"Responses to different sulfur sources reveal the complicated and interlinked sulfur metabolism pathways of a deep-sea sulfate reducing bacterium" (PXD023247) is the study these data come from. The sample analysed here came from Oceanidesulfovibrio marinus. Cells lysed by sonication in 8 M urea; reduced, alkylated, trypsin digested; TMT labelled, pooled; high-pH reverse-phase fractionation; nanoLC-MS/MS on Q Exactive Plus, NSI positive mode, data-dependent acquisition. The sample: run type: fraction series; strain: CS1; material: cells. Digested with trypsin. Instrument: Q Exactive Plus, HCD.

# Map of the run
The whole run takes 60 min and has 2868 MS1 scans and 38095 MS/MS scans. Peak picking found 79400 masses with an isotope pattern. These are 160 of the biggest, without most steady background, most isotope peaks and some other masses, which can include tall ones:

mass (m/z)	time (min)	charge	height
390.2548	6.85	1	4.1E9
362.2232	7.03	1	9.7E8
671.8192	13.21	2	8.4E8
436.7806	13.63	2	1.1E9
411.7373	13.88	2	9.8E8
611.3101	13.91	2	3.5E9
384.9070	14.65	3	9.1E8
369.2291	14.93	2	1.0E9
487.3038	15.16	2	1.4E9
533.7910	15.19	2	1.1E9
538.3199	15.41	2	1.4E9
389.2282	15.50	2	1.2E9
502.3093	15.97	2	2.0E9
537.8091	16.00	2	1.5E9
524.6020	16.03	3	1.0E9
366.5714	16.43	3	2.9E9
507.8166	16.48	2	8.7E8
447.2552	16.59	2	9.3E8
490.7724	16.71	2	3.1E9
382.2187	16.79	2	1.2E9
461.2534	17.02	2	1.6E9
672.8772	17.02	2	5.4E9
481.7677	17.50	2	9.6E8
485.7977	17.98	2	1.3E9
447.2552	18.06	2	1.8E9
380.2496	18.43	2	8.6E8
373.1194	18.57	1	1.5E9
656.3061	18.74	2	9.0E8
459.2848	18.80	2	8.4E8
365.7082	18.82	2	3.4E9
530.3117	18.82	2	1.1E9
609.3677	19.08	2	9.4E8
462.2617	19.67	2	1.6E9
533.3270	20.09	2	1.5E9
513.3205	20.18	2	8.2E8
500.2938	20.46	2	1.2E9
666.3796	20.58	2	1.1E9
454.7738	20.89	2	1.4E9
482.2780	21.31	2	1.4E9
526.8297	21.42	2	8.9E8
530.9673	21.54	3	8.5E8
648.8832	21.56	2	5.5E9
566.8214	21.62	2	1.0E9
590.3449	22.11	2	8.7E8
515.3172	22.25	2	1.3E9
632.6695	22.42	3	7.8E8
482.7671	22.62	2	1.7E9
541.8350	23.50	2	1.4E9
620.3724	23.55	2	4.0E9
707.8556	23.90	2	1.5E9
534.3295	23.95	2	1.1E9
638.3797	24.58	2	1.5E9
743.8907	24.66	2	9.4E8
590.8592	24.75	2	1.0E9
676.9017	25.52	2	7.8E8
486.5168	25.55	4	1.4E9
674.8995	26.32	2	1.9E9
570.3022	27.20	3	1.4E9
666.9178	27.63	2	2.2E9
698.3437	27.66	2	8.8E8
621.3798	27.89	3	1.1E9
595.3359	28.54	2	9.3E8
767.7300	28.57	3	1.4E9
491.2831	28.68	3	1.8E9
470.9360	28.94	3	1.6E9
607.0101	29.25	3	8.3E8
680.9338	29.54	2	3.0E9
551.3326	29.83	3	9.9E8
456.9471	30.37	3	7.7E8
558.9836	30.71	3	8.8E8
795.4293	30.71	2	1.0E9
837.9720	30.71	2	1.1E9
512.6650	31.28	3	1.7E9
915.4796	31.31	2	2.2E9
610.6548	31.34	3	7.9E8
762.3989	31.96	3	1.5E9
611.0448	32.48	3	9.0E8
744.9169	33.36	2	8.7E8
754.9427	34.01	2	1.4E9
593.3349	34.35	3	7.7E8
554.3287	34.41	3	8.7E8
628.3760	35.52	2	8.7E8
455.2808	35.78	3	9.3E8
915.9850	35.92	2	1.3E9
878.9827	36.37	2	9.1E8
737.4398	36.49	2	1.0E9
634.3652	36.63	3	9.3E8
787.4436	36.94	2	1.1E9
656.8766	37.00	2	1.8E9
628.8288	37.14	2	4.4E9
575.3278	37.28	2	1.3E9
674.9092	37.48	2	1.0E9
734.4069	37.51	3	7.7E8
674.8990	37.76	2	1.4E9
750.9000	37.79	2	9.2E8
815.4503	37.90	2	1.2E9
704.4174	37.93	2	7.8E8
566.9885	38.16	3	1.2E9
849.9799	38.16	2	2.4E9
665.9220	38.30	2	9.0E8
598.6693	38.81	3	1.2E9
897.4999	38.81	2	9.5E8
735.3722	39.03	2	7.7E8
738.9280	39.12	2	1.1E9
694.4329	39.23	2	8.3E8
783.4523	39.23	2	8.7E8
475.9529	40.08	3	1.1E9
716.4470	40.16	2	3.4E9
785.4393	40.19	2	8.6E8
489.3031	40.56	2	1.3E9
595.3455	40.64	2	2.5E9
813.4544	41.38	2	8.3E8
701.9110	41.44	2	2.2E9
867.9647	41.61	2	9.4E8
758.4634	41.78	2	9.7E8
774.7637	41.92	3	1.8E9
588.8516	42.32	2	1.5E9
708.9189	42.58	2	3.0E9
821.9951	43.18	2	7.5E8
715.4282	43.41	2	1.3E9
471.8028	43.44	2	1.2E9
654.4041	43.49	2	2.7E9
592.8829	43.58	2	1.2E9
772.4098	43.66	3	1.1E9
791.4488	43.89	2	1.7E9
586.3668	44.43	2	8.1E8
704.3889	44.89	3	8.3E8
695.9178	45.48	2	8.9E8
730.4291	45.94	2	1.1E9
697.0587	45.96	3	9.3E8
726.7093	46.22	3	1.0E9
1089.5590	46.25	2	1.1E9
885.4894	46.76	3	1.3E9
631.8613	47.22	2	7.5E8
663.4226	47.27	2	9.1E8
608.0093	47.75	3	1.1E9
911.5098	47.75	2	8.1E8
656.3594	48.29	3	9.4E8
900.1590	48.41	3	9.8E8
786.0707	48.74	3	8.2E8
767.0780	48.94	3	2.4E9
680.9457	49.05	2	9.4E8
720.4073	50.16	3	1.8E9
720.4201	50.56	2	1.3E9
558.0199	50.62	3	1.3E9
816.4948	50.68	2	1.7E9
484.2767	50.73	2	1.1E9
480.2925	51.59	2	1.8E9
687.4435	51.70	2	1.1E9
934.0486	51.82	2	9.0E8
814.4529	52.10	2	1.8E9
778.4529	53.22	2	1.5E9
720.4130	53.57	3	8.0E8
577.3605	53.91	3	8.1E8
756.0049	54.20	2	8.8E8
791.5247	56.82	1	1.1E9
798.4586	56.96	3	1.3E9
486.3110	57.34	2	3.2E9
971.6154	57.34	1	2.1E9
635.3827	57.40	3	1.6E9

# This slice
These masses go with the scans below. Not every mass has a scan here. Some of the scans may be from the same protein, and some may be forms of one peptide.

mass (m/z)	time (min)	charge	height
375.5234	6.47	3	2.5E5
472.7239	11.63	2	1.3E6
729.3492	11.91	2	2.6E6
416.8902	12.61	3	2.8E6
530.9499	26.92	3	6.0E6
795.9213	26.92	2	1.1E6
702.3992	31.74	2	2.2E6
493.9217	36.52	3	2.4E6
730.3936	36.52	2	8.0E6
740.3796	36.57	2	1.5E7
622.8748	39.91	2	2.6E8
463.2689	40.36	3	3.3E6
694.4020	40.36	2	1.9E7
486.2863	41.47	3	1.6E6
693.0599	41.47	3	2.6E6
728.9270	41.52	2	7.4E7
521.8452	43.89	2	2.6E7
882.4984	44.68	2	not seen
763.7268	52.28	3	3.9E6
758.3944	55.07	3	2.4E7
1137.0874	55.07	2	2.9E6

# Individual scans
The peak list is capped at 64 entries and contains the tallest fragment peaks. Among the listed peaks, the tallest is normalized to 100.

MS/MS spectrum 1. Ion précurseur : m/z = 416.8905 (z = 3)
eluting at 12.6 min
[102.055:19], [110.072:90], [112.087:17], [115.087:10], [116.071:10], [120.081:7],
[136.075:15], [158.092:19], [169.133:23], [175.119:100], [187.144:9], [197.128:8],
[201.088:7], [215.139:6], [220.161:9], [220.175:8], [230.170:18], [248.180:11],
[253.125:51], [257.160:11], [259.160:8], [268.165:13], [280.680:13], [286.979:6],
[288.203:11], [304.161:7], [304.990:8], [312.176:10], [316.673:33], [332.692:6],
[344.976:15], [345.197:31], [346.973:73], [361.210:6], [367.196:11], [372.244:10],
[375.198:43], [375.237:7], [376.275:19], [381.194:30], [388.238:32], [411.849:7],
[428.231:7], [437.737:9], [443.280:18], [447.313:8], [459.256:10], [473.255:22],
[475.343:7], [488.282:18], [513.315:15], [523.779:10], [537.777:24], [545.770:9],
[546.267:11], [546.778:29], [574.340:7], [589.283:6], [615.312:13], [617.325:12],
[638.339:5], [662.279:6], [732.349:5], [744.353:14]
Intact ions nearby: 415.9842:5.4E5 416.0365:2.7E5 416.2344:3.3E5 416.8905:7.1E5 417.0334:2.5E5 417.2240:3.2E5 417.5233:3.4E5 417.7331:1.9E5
What it could be:
1. [TMT6plex]-MRDEIAER	almost certain
Fragment matches: 102.055: immonium E; 112.087: immonium R-NH3; 158.092: y_1-NH3; 175.119: y_1; 230.170: intact tag; 259.160: b_2^2+; 304.161: y_2; 316.673: b_3^2+; 361.210: b_1; 375.198: y_3; 381.194: b_4^2+; 437.737: b_5^2+; 473.255: b_6^2+; 488.282: y_4; 537.777: b_7^2+; 615.312: b_3-NH3; 617.325: y_5; 732.349: y_6; 744.353: b_4-NH3

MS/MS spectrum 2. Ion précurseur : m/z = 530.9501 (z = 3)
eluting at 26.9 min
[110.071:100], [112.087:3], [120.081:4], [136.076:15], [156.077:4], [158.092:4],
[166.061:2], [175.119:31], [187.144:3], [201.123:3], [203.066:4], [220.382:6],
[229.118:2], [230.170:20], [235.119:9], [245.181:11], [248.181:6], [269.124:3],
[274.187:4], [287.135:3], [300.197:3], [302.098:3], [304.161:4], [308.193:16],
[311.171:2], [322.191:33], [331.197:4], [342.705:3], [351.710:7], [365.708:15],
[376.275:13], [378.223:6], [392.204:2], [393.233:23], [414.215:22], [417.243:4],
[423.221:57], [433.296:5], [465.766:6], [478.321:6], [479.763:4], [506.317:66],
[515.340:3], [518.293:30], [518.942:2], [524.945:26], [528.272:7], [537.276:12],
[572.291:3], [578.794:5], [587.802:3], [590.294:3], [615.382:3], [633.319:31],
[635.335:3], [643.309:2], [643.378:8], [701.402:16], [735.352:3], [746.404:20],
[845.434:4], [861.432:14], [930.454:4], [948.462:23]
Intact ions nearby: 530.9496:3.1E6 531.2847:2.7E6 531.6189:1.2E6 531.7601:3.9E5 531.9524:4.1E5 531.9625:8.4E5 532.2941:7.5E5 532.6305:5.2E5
What it could be:
1. [TMT6plex]-YLHSDIDTLER	almost certain
Fragment matches: 110.071: immonium H; 112.087: immonium R-NH3; 136.076: immonium Y; 158.092: y_1-NH3; 175.119: y_1; 201.123: int DI-CO; 203.066: int SD; 229.118: int DI; 230.170: intact tag; 287.135: y_2-NH3; 304.161: y_2; 322.191: b_3^2+; 365.708: b_4^2+; 393.233: b_1; 414.215: b_5-H2O^2+; 417.243: y_3; 423.221: b_5^2+; 478.321: a_2; 479.763: b_6^2+; 506.317: b_2; 518.293: y_4; 524.945: precursor-H2O^3+; 528.272: b_7-H2O^2+; 537.276: b_7^2+; 578.794: b_8-H2O^2+; 587.802: b_8^2+; 615.382: a_3; 633.319: y_5; 635.335: b_9-H2O^2+; 643.378: b_3; 746.404: y_6; 845.434: b_5; 861.432: y_7; 930.454: y_8-H2O; 948.462: y_8

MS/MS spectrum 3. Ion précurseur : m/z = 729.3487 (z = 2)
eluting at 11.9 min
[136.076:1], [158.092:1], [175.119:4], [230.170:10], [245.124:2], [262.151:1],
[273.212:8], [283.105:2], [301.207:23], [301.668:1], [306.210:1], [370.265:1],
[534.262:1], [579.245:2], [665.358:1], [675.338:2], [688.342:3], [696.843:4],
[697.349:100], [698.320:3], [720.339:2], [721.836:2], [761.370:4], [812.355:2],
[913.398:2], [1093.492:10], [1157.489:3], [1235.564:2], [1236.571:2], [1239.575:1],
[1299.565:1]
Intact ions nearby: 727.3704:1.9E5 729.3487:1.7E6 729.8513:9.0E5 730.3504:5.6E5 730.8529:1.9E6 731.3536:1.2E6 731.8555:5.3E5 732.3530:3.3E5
What it could be:
1. [TMT6plex]-APM[Oxidation]TDYGNTSR	almost certain
Fragment matches: 136.076: immonium Y; 158.092: y_1-NH3; 175.119: y_1; 230.170: intact tag; 245.124: y_2-NH3; 262.151: y_2; 273.212: a_1; 301.207: b_1; 370.265: a_2; 534.262: y_5; 579.245: y_10^2+; 697.349: precursor-CH4SO^2+; 720.339: precursor-H2O^2+; 761.370: b_5; 812.355: y_7; 913.398: y_8; 1093.492: y_10-CH4SO; 1157.489: y_10

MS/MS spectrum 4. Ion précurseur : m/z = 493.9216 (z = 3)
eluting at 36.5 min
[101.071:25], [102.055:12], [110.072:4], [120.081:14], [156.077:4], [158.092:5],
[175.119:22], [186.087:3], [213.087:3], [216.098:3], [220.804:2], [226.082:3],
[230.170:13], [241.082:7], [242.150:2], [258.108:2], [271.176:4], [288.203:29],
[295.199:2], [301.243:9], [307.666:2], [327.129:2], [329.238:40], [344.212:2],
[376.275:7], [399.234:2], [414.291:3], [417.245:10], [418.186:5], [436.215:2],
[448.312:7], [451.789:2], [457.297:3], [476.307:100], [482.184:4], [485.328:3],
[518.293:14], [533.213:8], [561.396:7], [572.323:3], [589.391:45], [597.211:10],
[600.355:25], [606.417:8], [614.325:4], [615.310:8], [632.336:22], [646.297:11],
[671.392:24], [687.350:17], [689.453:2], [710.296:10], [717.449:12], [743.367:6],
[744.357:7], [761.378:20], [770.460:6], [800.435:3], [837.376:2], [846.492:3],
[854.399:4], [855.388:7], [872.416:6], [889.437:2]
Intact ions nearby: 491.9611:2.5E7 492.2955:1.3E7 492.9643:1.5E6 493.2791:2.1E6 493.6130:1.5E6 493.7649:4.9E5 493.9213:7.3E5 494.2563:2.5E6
What it could be:
1. [TMT6plex]-ALADAVLDM[Oxidation]C[Carbamidomethyl]R	almost certain
Fragment matches: 158.092: y_1-NH3; 175.119: y_1; 230.170: intact tag; 414.291: b_2; 418.186: y_3-CH4SO; 482.184: y_3; 485.328: b_3; 533.213: y_4-CH4SO; 597.211: y_4; 600.355: b_4; 646.297: y_5-CH4SO; 671.392: b_5; 710.296: y_5; 770.460: b_6

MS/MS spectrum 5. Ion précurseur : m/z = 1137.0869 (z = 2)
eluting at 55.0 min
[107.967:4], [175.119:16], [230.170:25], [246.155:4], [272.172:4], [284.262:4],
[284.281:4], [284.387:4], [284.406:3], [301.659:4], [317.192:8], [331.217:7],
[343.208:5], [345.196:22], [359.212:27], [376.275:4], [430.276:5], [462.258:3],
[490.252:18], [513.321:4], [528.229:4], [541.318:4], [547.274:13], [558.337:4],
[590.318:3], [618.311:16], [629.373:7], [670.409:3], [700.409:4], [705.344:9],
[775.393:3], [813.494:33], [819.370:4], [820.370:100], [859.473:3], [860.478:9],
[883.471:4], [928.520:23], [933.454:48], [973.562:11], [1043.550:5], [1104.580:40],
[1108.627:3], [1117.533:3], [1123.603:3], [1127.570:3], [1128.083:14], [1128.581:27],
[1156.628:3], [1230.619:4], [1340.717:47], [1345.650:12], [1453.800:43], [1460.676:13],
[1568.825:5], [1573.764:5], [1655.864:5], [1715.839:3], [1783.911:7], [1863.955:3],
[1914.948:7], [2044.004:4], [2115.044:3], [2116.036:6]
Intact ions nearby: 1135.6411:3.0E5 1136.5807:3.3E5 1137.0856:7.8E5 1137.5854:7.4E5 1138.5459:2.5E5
What it could be:
1. [TMT6plex]-EMGASDLPSLDDLAAQIAAR	almost certain
Fragment matches: 175.119: y_1; 230.170: intact tag; 246.155: y_2; 317.192: y_3; 331.217: a_1; 359.212: b_1; 430.276: y_4; 462.258: a_2; 490.252: b_2; 528.229: int PSLDD; 547.274: b_3; 558.337: y_5; 590.318: a_4; 618.311: b_4; 629.373: y_6; 700.409: y_7; 705.344: b_5; 813.494: y_8; 820.370: b_6; 928.520: y_9; 933.454: b_7; 1043.550: y_10; 1117.533: b_9; 1128.083: precursor-H2O^2+; 1128.581: precursor-NH3^2+; 1156.628: y_11; 1230.619: b_10; 1340.717: y_13; 1345.650: b_11; 1453.800: y_14; 1460.676: b_12; 1568.825: y_15; 1573.764: b_13; 1655.864: y_16; 1715.839: b_15; 1783.911: y_18; 1914.948: y_19

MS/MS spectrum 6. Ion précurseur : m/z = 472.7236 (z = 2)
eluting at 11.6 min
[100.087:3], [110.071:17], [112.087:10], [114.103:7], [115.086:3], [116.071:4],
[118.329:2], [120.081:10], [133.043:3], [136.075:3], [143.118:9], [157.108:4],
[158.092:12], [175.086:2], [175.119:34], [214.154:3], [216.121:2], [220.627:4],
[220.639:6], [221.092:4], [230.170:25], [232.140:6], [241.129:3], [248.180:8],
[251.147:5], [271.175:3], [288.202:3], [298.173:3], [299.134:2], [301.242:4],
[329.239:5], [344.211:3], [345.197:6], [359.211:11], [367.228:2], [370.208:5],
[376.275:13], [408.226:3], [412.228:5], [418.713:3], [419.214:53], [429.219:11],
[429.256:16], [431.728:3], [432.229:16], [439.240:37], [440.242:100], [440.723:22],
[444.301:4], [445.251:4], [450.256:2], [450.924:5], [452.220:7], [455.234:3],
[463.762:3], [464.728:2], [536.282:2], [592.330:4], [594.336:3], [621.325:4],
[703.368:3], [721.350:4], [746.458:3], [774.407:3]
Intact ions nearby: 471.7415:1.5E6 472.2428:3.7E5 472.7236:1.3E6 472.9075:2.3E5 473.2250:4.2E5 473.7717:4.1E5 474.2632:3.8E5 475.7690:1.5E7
What it could be: unassigned

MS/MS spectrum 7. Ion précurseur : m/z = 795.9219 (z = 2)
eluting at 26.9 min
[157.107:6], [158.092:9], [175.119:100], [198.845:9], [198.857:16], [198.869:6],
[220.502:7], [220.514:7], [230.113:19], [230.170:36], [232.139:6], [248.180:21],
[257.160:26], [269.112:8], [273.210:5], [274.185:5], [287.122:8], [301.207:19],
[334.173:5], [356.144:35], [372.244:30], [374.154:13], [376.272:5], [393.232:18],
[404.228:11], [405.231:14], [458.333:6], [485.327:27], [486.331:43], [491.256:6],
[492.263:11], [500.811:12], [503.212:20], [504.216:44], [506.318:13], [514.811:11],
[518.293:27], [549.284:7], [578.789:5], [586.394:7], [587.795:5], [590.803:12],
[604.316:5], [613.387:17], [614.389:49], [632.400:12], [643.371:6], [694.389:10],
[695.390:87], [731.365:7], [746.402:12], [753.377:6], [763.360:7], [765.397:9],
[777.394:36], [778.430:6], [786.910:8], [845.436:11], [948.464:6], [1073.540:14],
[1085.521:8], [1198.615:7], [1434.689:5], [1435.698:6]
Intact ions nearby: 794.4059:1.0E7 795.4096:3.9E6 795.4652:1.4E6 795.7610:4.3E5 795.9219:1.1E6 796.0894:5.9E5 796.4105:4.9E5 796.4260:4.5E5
Same neutral mass as scan 2, in a different charge state and at about the same time. Recurring here: that scan's b_2, b_3, b_5, b_8^2+, y_1, y_4, y_6 and y_8.
What it could be:
1. [TMT6plex]-YLHSDIDTLER	almost certain
Fragment matches: 157.107: y_1-H2O; 158.092: y_1-NH3; 175.119: y_1; 230.170: intact tag; 393.232: b_1; 506.318: b_2; 518.293: y_4; 578.789: b_8-H2O^2+; 587.795: b_8^2+; 590.803: y_10-H2O^2+; 643.371: b_3; 746.402: y_6; 786.910: precursor-H2O^2+; 845.436: b_5; 948.464: y_8; 1073.540: b_7; 1085.521: y_9; 1198.615: y_10

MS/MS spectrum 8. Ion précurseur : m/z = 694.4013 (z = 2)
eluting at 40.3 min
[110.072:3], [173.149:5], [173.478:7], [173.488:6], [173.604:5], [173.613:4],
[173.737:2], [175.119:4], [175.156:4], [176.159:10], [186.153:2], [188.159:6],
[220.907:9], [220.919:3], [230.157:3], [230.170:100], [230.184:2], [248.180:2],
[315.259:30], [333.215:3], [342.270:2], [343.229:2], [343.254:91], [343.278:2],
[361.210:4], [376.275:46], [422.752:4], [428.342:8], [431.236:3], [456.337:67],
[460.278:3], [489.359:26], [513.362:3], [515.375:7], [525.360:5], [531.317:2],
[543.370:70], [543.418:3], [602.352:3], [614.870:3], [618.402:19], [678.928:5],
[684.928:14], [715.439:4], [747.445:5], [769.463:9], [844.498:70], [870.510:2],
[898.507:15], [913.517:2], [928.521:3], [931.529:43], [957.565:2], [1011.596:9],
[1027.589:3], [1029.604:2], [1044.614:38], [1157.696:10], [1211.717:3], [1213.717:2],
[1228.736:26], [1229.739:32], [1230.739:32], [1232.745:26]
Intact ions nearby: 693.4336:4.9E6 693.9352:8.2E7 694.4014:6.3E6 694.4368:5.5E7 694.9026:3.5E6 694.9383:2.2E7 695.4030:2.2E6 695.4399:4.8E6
What it could be:
1. [TMT6plex]-MVAAILEQQR	highly likely
Fragment matches: 175.119: y_1; 230.170: intact tag; 333.215: a_1; 361.210: b_1; 431.236: y_3; 460.278: b_2; 531.317: b_3; 602.352: b_4; 715.439: b_5; 928.521: y_8; 957.565: b_7; 1027.589: y_9
Likely also present: [TMT6plex]-LLSPEEIK[TMT6plex], charge 2, m/z 693.93; its peaks: 376.275: y_1; 456.337: b_2; 489.359: y_2; 543.370: b_3; 618.402: y_3; 747.445: y_4; 769.463: b_5; 844.498: y_5; 898.507: b_6; 931.529: y_6; 1011.596: b_7; 1044.614: y_7

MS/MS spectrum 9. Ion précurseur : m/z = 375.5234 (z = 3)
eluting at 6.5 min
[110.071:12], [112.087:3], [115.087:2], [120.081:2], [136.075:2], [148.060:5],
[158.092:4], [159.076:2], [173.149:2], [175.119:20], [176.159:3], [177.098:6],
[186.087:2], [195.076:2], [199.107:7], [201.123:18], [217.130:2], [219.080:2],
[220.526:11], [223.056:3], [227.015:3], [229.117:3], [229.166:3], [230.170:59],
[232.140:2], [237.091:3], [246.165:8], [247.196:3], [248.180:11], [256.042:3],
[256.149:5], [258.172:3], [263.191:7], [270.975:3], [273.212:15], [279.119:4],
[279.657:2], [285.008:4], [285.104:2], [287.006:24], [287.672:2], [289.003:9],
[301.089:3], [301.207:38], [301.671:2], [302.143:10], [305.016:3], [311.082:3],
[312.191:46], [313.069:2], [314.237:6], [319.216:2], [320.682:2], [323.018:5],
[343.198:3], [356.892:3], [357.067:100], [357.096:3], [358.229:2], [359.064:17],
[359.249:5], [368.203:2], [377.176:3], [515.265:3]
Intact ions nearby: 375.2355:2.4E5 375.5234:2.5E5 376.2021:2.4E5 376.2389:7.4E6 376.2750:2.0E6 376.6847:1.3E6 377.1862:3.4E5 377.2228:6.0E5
What it could be: no confident match

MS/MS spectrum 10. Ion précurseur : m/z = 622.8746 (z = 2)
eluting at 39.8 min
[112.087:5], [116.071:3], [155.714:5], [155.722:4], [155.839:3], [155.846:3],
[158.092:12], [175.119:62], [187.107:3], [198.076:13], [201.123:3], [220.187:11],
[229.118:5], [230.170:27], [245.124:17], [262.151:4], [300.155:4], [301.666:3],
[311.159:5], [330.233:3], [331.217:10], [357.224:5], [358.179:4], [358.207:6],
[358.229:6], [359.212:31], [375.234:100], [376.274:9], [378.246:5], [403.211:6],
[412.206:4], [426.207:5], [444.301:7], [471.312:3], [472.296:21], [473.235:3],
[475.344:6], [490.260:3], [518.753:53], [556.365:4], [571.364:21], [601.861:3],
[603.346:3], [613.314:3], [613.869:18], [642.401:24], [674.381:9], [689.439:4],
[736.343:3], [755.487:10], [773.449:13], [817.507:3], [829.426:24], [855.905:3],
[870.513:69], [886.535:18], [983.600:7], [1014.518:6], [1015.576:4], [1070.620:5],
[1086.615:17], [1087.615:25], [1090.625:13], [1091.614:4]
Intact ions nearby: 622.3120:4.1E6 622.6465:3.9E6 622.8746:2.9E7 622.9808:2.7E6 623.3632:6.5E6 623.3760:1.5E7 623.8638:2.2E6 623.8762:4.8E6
What it could be:
1. [TMT6plex]-EIVALDLSR	almost certain
Fragment matches: 112.087: immonium R-NH3; 158.092: y_1-NH3; 175.119: y_1; 201.123: int LS; 229.118: int LD; 230.170: intact tag; 245.124: y_2-NH3; 262.151: y_2; 300.155: int ALD; 331.217: a_1; 357.224: y_3-H2O; 358.207: y_3-NH3; 359.212: b_1; 375.234: y_3; 444.301: a_2; 472.296: b_2; 473.235: y_4-NH3; 490.260: y_4; 571.364: b_3; 603.346: y_5; 613.869: precursor-H2O^2+; 642.401: b_4; 674.381: y_6; 755.487: b_5; 773.449: y_7; 870.513: b_6; 886.535: y_8; 983.600: b_7; 1070.620: b_8

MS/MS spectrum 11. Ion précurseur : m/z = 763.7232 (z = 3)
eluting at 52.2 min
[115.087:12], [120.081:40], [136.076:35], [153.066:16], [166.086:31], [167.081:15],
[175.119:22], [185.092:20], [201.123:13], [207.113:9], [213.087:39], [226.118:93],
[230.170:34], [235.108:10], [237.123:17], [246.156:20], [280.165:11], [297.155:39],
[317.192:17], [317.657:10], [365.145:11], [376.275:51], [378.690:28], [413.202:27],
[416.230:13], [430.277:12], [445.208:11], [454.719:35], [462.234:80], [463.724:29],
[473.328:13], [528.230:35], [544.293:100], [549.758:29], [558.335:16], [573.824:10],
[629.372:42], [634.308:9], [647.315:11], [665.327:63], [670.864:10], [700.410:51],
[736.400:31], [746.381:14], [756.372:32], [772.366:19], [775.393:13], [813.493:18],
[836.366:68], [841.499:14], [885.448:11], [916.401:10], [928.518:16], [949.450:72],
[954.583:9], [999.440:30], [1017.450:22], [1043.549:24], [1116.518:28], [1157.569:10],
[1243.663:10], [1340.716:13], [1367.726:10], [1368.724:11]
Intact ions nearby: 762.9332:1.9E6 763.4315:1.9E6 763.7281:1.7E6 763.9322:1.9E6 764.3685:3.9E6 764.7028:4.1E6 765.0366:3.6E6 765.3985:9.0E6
Against scan 5, this peptide measures about 15.99 Da heavier. The peaks in common include that scan's y_4, y_5, y_6, y_7, y_8, y_9, y_10 and y_13. Moved by the same mass: scan 5's b_4 to 634.308, b_6 to 836.366, b_7 to 949.450.
What it could be:
1. [TMT6plex]-EM[Oxidation]GASDLPSLDDLAAQIAAR	almost certain
Fragment matches: 175.119: y_1; 230.170: intact tag; 246.156: y_2; 317.192: y_3; 413.202: int SDLP; 430.277: y_4; 528.230: int PSLDD; 558.335: y_5; 629.372: y_6; 634.308: b_4; 670.864: y_13^2+; 700.410: y_7; 772.366: b_6-CH4SO; 813.493: y_8; 836.366: b_6; 885.448: b_7-CH4SO; 928.518: y_9; 949.450: b_7; 1043.549: y_10; 1243.663: y_12; 1340.716: y_13

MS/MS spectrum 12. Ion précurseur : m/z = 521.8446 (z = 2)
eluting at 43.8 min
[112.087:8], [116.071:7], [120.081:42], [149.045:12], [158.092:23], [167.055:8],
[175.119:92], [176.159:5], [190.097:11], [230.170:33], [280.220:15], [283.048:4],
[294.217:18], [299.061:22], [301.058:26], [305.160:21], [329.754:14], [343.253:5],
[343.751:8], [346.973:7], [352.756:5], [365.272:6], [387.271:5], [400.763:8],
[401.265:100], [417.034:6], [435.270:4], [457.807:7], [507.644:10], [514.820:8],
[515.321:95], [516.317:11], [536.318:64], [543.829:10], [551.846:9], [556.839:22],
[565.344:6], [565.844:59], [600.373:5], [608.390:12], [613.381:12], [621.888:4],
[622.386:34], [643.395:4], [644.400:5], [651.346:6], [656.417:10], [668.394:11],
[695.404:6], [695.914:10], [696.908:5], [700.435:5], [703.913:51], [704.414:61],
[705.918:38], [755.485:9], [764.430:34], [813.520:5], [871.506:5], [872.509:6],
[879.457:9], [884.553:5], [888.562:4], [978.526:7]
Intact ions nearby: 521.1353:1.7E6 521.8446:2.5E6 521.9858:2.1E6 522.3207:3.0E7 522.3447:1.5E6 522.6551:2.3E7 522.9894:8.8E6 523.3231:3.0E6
What it could be:
1. [TMT6plex]-LALEVLR	highly likely
Fragment matches: 112.087: immonium R-NH3; 158.092: y_1-NH3; 175.119: y_1; 230.170: intact tag; 343.253: b_1; 387.271: y_3; 516.317: y_4; 656.417: b_4; 700.435: y_6; 755.485: b_5
Likely also present: [TMT6plex]-K[TMT6plex]VDLDTLFR, charge 3, m/z 522.32; its peaks: 435.270: y_3; 536.318: y_4; 651.346: y_5; 764.430: y_6; 879.457: y_7; 978.526: y_8

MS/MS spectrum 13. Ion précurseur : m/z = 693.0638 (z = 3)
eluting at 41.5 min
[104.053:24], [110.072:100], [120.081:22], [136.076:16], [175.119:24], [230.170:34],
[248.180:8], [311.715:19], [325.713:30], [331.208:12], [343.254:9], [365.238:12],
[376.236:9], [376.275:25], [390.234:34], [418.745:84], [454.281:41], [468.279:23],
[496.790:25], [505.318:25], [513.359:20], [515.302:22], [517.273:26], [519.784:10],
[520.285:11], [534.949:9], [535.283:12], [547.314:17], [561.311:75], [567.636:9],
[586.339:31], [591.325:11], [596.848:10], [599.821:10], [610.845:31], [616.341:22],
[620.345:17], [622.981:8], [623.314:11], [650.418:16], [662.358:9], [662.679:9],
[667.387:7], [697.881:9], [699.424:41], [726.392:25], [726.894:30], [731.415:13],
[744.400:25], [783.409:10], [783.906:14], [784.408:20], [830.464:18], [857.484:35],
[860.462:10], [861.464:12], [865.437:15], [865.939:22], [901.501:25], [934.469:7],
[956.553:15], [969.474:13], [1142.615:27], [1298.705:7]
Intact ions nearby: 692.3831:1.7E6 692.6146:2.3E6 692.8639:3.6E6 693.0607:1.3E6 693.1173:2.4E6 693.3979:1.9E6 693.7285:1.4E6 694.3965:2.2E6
What it could be:
1. [TMT6plex]-LLGHEGVGEVLQVGEGVR	highly likely
Fragment matches: 110.072: immonium H; 175.119: y_1; 230.170: intact tag; 325.713: b_4^2+; 331.208: y_3; 343.254: b_1; 390.234: b_5^2+; 418.745: b_6^2+; 468.279: b_7^2+; 496.790: b_8^2+; 513.359: b_3; 517.273: y_5; 561.311: b_9^2+; 610.845: b_10^2+; 616.341: y_6; 650.418: b_4; 667.387: b_11^2+; 726.392: y_7-H2O; 731.415: b_12^2+; 744.400: y_7; 857.484: y_8; 956.553: y_9; 1142.615: y_11; 1298.705: y_13

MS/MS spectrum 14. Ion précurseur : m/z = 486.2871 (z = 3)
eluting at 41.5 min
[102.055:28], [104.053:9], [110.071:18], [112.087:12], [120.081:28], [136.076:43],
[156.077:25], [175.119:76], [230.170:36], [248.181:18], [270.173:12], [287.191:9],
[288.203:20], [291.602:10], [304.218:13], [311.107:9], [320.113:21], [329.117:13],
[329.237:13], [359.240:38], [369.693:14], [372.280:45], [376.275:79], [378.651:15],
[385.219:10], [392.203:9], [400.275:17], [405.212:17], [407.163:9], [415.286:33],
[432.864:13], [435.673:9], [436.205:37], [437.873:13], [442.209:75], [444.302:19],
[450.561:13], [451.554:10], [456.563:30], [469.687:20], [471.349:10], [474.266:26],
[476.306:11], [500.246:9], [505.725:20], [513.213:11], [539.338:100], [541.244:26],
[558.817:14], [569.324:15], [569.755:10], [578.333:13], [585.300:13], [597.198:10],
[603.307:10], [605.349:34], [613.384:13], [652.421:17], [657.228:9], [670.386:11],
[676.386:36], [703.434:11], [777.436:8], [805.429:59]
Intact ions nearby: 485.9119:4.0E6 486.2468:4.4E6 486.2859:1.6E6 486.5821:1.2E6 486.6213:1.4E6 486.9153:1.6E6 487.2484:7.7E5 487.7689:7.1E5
What it could be:
1. [TMT6plex]-VFEAEIYK[TMT6plex]	almost certain
Fragment matches: 102.055: immonium E; 120.081: immonium F; 136.076: immonium Y; 230.170: intact tag; 270.173: y_2^2+; 329.237: b_1; 376.275: y_1; 476.306: b_2; 539.338: y_2; 605.349: b_3; 652.421: y_3; 676.386: b_4; 777.436: a_5; 805.429: b_5

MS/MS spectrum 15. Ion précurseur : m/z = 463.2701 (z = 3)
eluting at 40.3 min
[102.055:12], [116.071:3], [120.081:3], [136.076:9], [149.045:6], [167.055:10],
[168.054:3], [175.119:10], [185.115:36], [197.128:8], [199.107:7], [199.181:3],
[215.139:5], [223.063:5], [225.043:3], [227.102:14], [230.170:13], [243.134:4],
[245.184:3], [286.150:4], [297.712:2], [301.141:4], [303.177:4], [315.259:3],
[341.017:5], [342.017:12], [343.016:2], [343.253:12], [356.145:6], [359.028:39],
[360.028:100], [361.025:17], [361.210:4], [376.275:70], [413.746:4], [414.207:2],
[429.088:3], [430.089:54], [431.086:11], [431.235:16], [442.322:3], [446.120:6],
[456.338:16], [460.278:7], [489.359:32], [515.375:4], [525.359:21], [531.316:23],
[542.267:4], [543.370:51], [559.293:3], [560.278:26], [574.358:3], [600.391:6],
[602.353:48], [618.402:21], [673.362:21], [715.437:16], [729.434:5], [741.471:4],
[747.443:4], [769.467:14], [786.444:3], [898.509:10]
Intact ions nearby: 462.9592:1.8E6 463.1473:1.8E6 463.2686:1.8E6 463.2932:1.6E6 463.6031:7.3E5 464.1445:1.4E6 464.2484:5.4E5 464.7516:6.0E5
Same neutral mass as scan 8, in a different charge state and at about the same time. Recurring here: that scan's b_1, b_2, b_3, b_4, b_5, y_1 and y_3.
What it could be:
1. [TMT6plex]-MVAAILEQQR	almost certain
Fragment matches: 102.055: immonium E; 175.119: y_1; 230.170: intact tag; 286.150: y_2-NH3; 303.177: y_2; 361.210: b_1; 414.207: y_3-NH3; 431.235: y_3; 460.278: b_2; 531.316: b_3; 542.267: y_4-H2O; 560.278: y_4; 574.358: a_4; 602.353: b_4; 673.362: y_5; 715.437: b_5; 786.444: y_6
Likely also present: [TMT6plex]-LLSPEEIK[TMT6plex], charge 3, m/z 462.96; its peaks: 376.275: y_1; 456.338: b_2; 489.359: y_2; 543.370: b_3; 618.402: y_3; 747.443: y_4; 769.467: b_5; 898.509: b_6

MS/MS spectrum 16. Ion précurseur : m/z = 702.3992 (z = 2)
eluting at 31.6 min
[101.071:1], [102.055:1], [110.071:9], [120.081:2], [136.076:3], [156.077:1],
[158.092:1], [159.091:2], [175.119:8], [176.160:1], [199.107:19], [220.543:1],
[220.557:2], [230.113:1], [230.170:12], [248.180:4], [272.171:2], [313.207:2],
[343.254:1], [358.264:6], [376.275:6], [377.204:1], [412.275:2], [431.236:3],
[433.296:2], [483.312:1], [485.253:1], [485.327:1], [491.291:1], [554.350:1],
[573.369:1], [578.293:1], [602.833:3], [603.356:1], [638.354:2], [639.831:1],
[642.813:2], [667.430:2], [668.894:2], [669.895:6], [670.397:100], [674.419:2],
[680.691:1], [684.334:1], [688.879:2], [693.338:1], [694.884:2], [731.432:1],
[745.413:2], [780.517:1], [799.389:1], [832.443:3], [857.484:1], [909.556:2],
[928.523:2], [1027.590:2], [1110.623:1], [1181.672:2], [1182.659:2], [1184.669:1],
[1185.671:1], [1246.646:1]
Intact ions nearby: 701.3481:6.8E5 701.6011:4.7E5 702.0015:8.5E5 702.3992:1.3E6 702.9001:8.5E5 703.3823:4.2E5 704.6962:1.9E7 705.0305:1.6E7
Relative to scan 15, this peptide measures about 16.00 Da heavier. Recurring here: scan 15's y_1 and y_3. Moved by the same mass: scan 15's b_1 to 377.204, b_5 to 731.432.
What it could be:
1. [TMT6plex]-M[Oxidation]VAAILEQQR	highly likely
Fragment matches: 101.071: immonium Q; 102.055: immonium E; 158.092: y_1-NH3; 175.119: y_1; 230.170: intact tag; 377.204: b_1; 412.275: b_2-CH4SO; 431.236: y_3; 483.312: b_3-CH4SO; 554.350: b_4-CH4SO; 667.430: b_5-CH4SO; 670.397: precursor-CH4SO^2+; 731.432: b_5; 780.517: b_6-CH4SO; 857.484: y_7; 909.556: b_7-CH4SO; 928.523: y_8; 1027.590: y_9

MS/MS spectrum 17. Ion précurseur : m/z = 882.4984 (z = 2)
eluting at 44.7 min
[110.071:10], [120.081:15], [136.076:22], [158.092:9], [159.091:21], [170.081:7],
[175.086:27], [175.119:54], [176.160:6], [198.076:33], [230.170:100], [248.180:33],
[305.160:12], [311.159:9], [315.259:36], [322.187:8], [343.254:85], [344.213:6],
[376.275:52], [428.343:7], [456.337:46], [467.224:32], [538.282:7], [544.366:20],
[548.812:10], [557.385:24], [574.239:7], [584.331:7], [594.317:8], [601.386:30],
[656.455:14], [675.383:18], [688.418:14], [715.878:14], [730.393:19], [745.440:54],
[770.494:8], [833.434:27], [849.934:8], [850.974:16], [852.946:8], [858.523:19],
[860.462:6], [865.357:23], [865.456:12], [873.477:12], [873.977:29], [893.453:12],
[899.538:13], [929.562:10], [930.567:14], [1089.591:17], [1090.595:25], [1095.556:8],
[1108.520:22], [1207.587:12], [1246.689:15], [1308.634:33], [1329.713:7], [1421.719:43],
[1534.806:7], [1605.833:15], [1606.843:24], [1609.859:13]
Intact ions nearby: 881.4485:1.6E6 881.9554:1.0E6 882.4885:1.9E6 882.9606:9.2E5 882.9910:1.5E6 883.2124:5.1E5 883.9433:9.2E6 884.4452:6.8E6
What it could be:
1. [TMT6plex]-IITVNEQC[Carbamidomethyl]AAIFR	highly likely
Fragment matches: 120.081: immonium F; 158.092: y_1-NH3; 175.119: y_1; 230.170: intact tag; 305.160: y_2-NH3; 315.259: a_1; 322.187: y_2; 343.254: b_1; 428.343: a_2; 456.337: b_2; 557.385: b_3; 656.455: b_4; 770.494: b_5; 873.477: precursor-H2O^2+; 873.977: precursor-NH3^2+; 899.538: b_6; 1108.520: y_9; 1207.587: y_10; 1308.634: y_11; 1329.713: b_10; 1421.719: y_12

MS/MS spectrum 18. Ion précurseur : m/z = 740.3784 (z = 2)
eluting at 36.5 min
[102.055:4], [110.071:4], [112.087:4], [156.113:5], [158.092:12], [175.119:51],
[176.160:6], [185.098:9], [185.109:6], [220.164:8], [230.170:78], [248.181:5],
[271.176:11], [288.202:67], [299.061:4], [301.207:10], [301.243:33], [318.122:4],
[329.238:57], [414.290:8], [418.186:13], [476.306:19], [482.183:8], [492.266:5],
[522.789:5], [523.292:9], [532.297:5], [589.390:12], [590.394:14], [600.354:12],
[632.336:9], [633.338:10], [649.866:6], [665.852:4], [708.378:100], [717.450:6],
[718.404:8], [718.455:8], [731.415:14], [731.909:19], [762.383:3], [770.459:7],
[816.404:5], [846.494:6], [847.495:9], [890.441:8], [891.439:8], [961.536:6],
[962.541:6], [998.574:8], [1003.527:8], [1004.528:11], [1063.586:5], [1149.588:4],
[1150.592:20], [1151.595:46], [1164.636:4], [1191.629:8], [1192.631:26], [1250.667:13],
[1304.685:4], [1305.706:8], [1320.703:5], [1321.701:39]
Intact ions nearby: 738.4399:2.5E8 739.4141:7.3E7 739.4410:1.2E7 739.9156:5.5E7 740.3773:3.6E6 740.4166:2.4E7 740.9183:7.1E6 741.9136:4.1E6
Same neutral mass as scan 4, at another charge and at about the same time. The peaks in common include that scan's b_2, b_4, b_6, y_1 and y_3.
What it could be:
1. [TMT6plex]-ALADAVLDM[Oxidation]C[Carbamidomethyl]R	highly likely
Fragment matches: 112.087: immonium R-NH3; 158.092: y_1-NH3; 175.119: y_1; 230.170: intact tag; 301.207: b_1; 318.122: y_2-NH3; 414.290: b_2; 418.186: y_3-CH4SO; 482.183: y_3; 600.354: b_4; 708.378: precursor-CH4SO^2+; 770.459: b_6; 816.404: y_7-CH4SO; 998.574: b_8
Likely also present: [TMT6plex]-VFLQENTELR, charge 2, m/z 739.42; its peaks: 288.202: y_2; 476.306: b_2; 589.390: b_3; 632.336: y_5; 717.450: b_4; 846.494: b_5; 1149.588: y_9

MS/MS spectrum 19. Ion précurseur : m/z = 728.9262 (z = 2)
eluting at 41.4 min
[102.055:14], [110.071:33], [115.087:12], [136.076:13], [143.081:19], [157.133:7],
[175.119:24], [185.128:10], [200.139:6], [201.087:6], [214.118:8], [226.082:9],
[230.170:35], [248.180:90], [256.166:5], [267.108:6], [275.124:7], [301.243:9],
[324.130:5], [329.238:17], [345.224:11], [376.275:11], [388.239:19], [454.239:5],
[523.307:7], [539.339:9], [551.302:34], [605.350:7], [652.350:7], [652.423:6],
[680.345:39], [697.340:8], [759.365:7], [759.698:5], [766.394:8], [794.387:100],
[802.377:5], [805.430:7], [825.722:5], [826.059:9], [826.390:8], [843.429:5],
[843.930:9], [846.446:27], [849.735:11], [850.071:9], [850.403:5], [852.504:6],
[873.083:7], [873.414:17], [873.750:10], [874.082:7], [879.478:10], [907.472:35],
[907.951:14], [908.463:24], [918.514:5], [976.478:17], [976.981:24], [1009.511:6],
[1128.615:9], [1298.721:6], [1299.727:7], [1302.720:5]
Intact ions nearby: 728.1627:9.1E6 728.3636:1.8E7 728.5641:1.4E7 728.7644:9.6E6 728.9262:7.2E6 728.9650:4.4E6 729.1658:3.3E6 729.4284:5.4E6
The same neutral mass as scan 14, at another charge and at about the same time. Shared peaks include that scan's b_1, b_3, b_5, y_1, y_2 and y_3.
What it could be:
1. [TMT6plex]-VFEAEIYK[TMT6plex]	highly likely
Fragment matches: 102.055: immonium E; 136.076: immonium Y; 230.170: intact tag; 301.243: a_1; 329.238: b_1; 376.275: y_1; 539.339: y_2; 605.350: b_3; 652.423: y_3; 805.430: b_5; 852.504: y_5; 918.514: b_6; 1128.615: y_7

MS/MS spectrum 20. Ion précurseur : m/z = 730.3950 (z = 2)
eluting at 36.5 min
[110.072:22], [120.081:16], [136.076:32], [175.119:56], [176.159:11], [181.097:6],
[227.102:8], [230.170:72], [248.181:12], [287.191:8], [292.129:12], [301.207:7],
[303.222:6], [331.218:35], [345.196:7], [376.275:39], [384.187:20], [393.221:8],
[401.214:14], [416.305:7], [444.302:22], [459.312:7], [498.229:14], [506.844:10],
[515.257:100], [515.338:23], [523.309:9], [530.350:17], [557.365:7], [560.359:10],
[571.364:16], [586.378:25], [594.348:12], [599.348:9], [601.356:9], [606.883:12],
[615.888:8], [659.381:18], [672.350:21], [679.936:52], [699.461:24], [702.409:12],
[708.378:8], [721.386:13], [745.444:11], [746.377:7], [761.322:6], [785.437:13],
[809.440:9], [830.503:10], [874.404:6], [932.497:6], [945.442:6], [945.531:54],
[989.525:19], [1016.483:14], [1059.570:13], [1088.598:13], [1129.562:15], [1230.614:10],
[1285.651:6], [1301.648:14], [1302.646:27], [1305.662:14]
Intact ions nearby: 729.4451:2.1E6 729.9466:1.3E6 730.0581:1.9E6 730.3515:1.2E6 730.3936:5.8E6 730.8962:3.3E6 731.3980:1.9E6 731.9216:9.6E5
What it could be:
1. [TMT6plex]-TIAALMDNPER	almost certain
Fragment matches: 175.119: y_1; 227.102: int PE; 230.170: intact tag; 303.222: a_1; 331.218: b_1; 384.187: y_3-NH3; 401.214: y_3; 416.305: a_2; 444.302: b_2; 498.229: y_4-NH3; 515.257: y_4; 515.338: b_3; 586.378: b_4; 699.461: b_5; 721.386: precursor-H2O^2+; 761.322: y_6; 830.503: b_6; 874.404: y_7; 945.442: y_8; 945.531: b_7; 1016.483: y_9; 1059.570: b_8; 1129.562: y_10; 1285.651: b_10

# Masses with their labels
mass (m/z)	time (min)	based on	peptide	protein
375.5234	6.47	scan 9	unknown	-
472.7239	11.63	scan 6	unknown	-
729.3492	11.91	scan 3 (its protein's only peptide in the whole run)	[TMT6plex]-APM[Oxidation]TDYGNTSR	larA (rests on one peptide)
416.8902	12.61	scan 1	[TMT6plex]-MRDEIAER	Fmu (Sun) domain-containing protein (A0ABX6NHC5)
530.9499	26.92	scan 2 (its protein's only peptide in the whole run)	[TMT6plex]-YLHSDIDTLER	uvrB (rests on one peptide)
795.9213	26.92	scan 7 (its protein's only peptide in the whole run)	[TMT6plex]-YLHSDIDTLER	uvrB (rests on one peptide)
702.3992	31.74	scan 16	[TMT6plex]-M[Oxidation]VAAILEQQR	Dehydrogenase (A0ABX6NMC1)
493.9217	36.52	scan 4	[TMT6plex]-ALADAVLDM[Oxidation]C[Carbamidomethyl]R	rsfS
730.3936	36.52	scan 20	[TMT6plex]-TIAALMDNPER	Glycosyltransferase family 4 protein (A0ABX6NBM0)
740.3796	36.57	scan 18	[TMT6plex]-ALADAVLDM[Oxidation]C[Carbamidomethyl]R	rsfS
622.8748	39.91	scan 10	[TMT6plex]-EIVALDLSR	rsfS
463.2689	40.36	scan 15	[TMT6plex]-MVAAILEQQR	Dehydrogenase (A0ABX6NMC1)
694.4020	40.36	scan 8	[TMT6plex]-MVAAILEQQR	Dehydrogenase (A0ABX6NMC1)
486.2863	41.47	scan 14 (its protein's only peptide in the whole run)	[TMT6plex]-VFEAEIYK[TMT6plex]	N-acetyltransferase domain-containing protein (A0ABX6NA78) (rests on one peptide)
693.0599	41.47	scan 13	[TMT6plex]-LLGHEGVGEVLQVGEGVR	Dehydrogenase (A0ABX6NMC1)
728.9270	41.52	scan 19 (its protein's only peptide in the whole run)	[TMT6plex]-VFEAEIYK[TMT6plex]	N-acetyltransferase domain-containing protein (A0ABX6NA78) (rests on one peptide)
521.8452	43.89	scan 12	[TMT6plex]-LALEVLR	Fmu (Sun) domain-containing protein (A0ABX6NHC5)
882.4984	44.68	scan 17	[TMT6plex]-IITVNEQC[Carbamidomethyl]AAIFR	Glycosyltransferase family 4 protein (A0ABX6NBM0)
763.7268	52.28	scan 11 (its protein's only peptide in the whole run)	[TMT6plex]-EM[Oxidation]GASDLPSLDDLAAQIAAR	cmk (rests on one peptide)
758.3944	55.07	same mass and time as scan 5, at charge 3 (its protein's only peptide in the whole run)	[TMT6plex]-EMGASDLPSLDDLAAQIAAR	cmk (rests on one peptide)
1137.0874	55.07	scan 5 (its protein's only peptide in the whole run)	[TMT6plex]-EMGASDLPSLDDLAAQIAAR	cmk (rests on one peptide)

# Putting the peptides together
- Scans 1 and 12: 2 peptides of Fmu (Sun) domain-containing protein (E8L03_14360, A0ABX6NHC5). These scans cover residues 22-28 and 143-150 of its 455 residues.
- Scans 4, 10 and 18: 2 peptides of Ribosomal silencing factor RsfS (rsfS, A0A6P1ZH61). These scans cover residues 31-39 and 60-70 of its 141 residues.
- Scans 8, 13, 15 and 16: 2 peptides of Dehydrogenase (E8L03_01225, A0ABX6NMC1). These scans cover residues 7-16 and 65-82 of its 354 residues.
- Scans 17 and 20: 2 peptides of Glycosyltransferase family 4 protein (E8L03_01845, A0ABX6NBM0). These scans cover residues 170-182 and 360-370 of its 403 residues.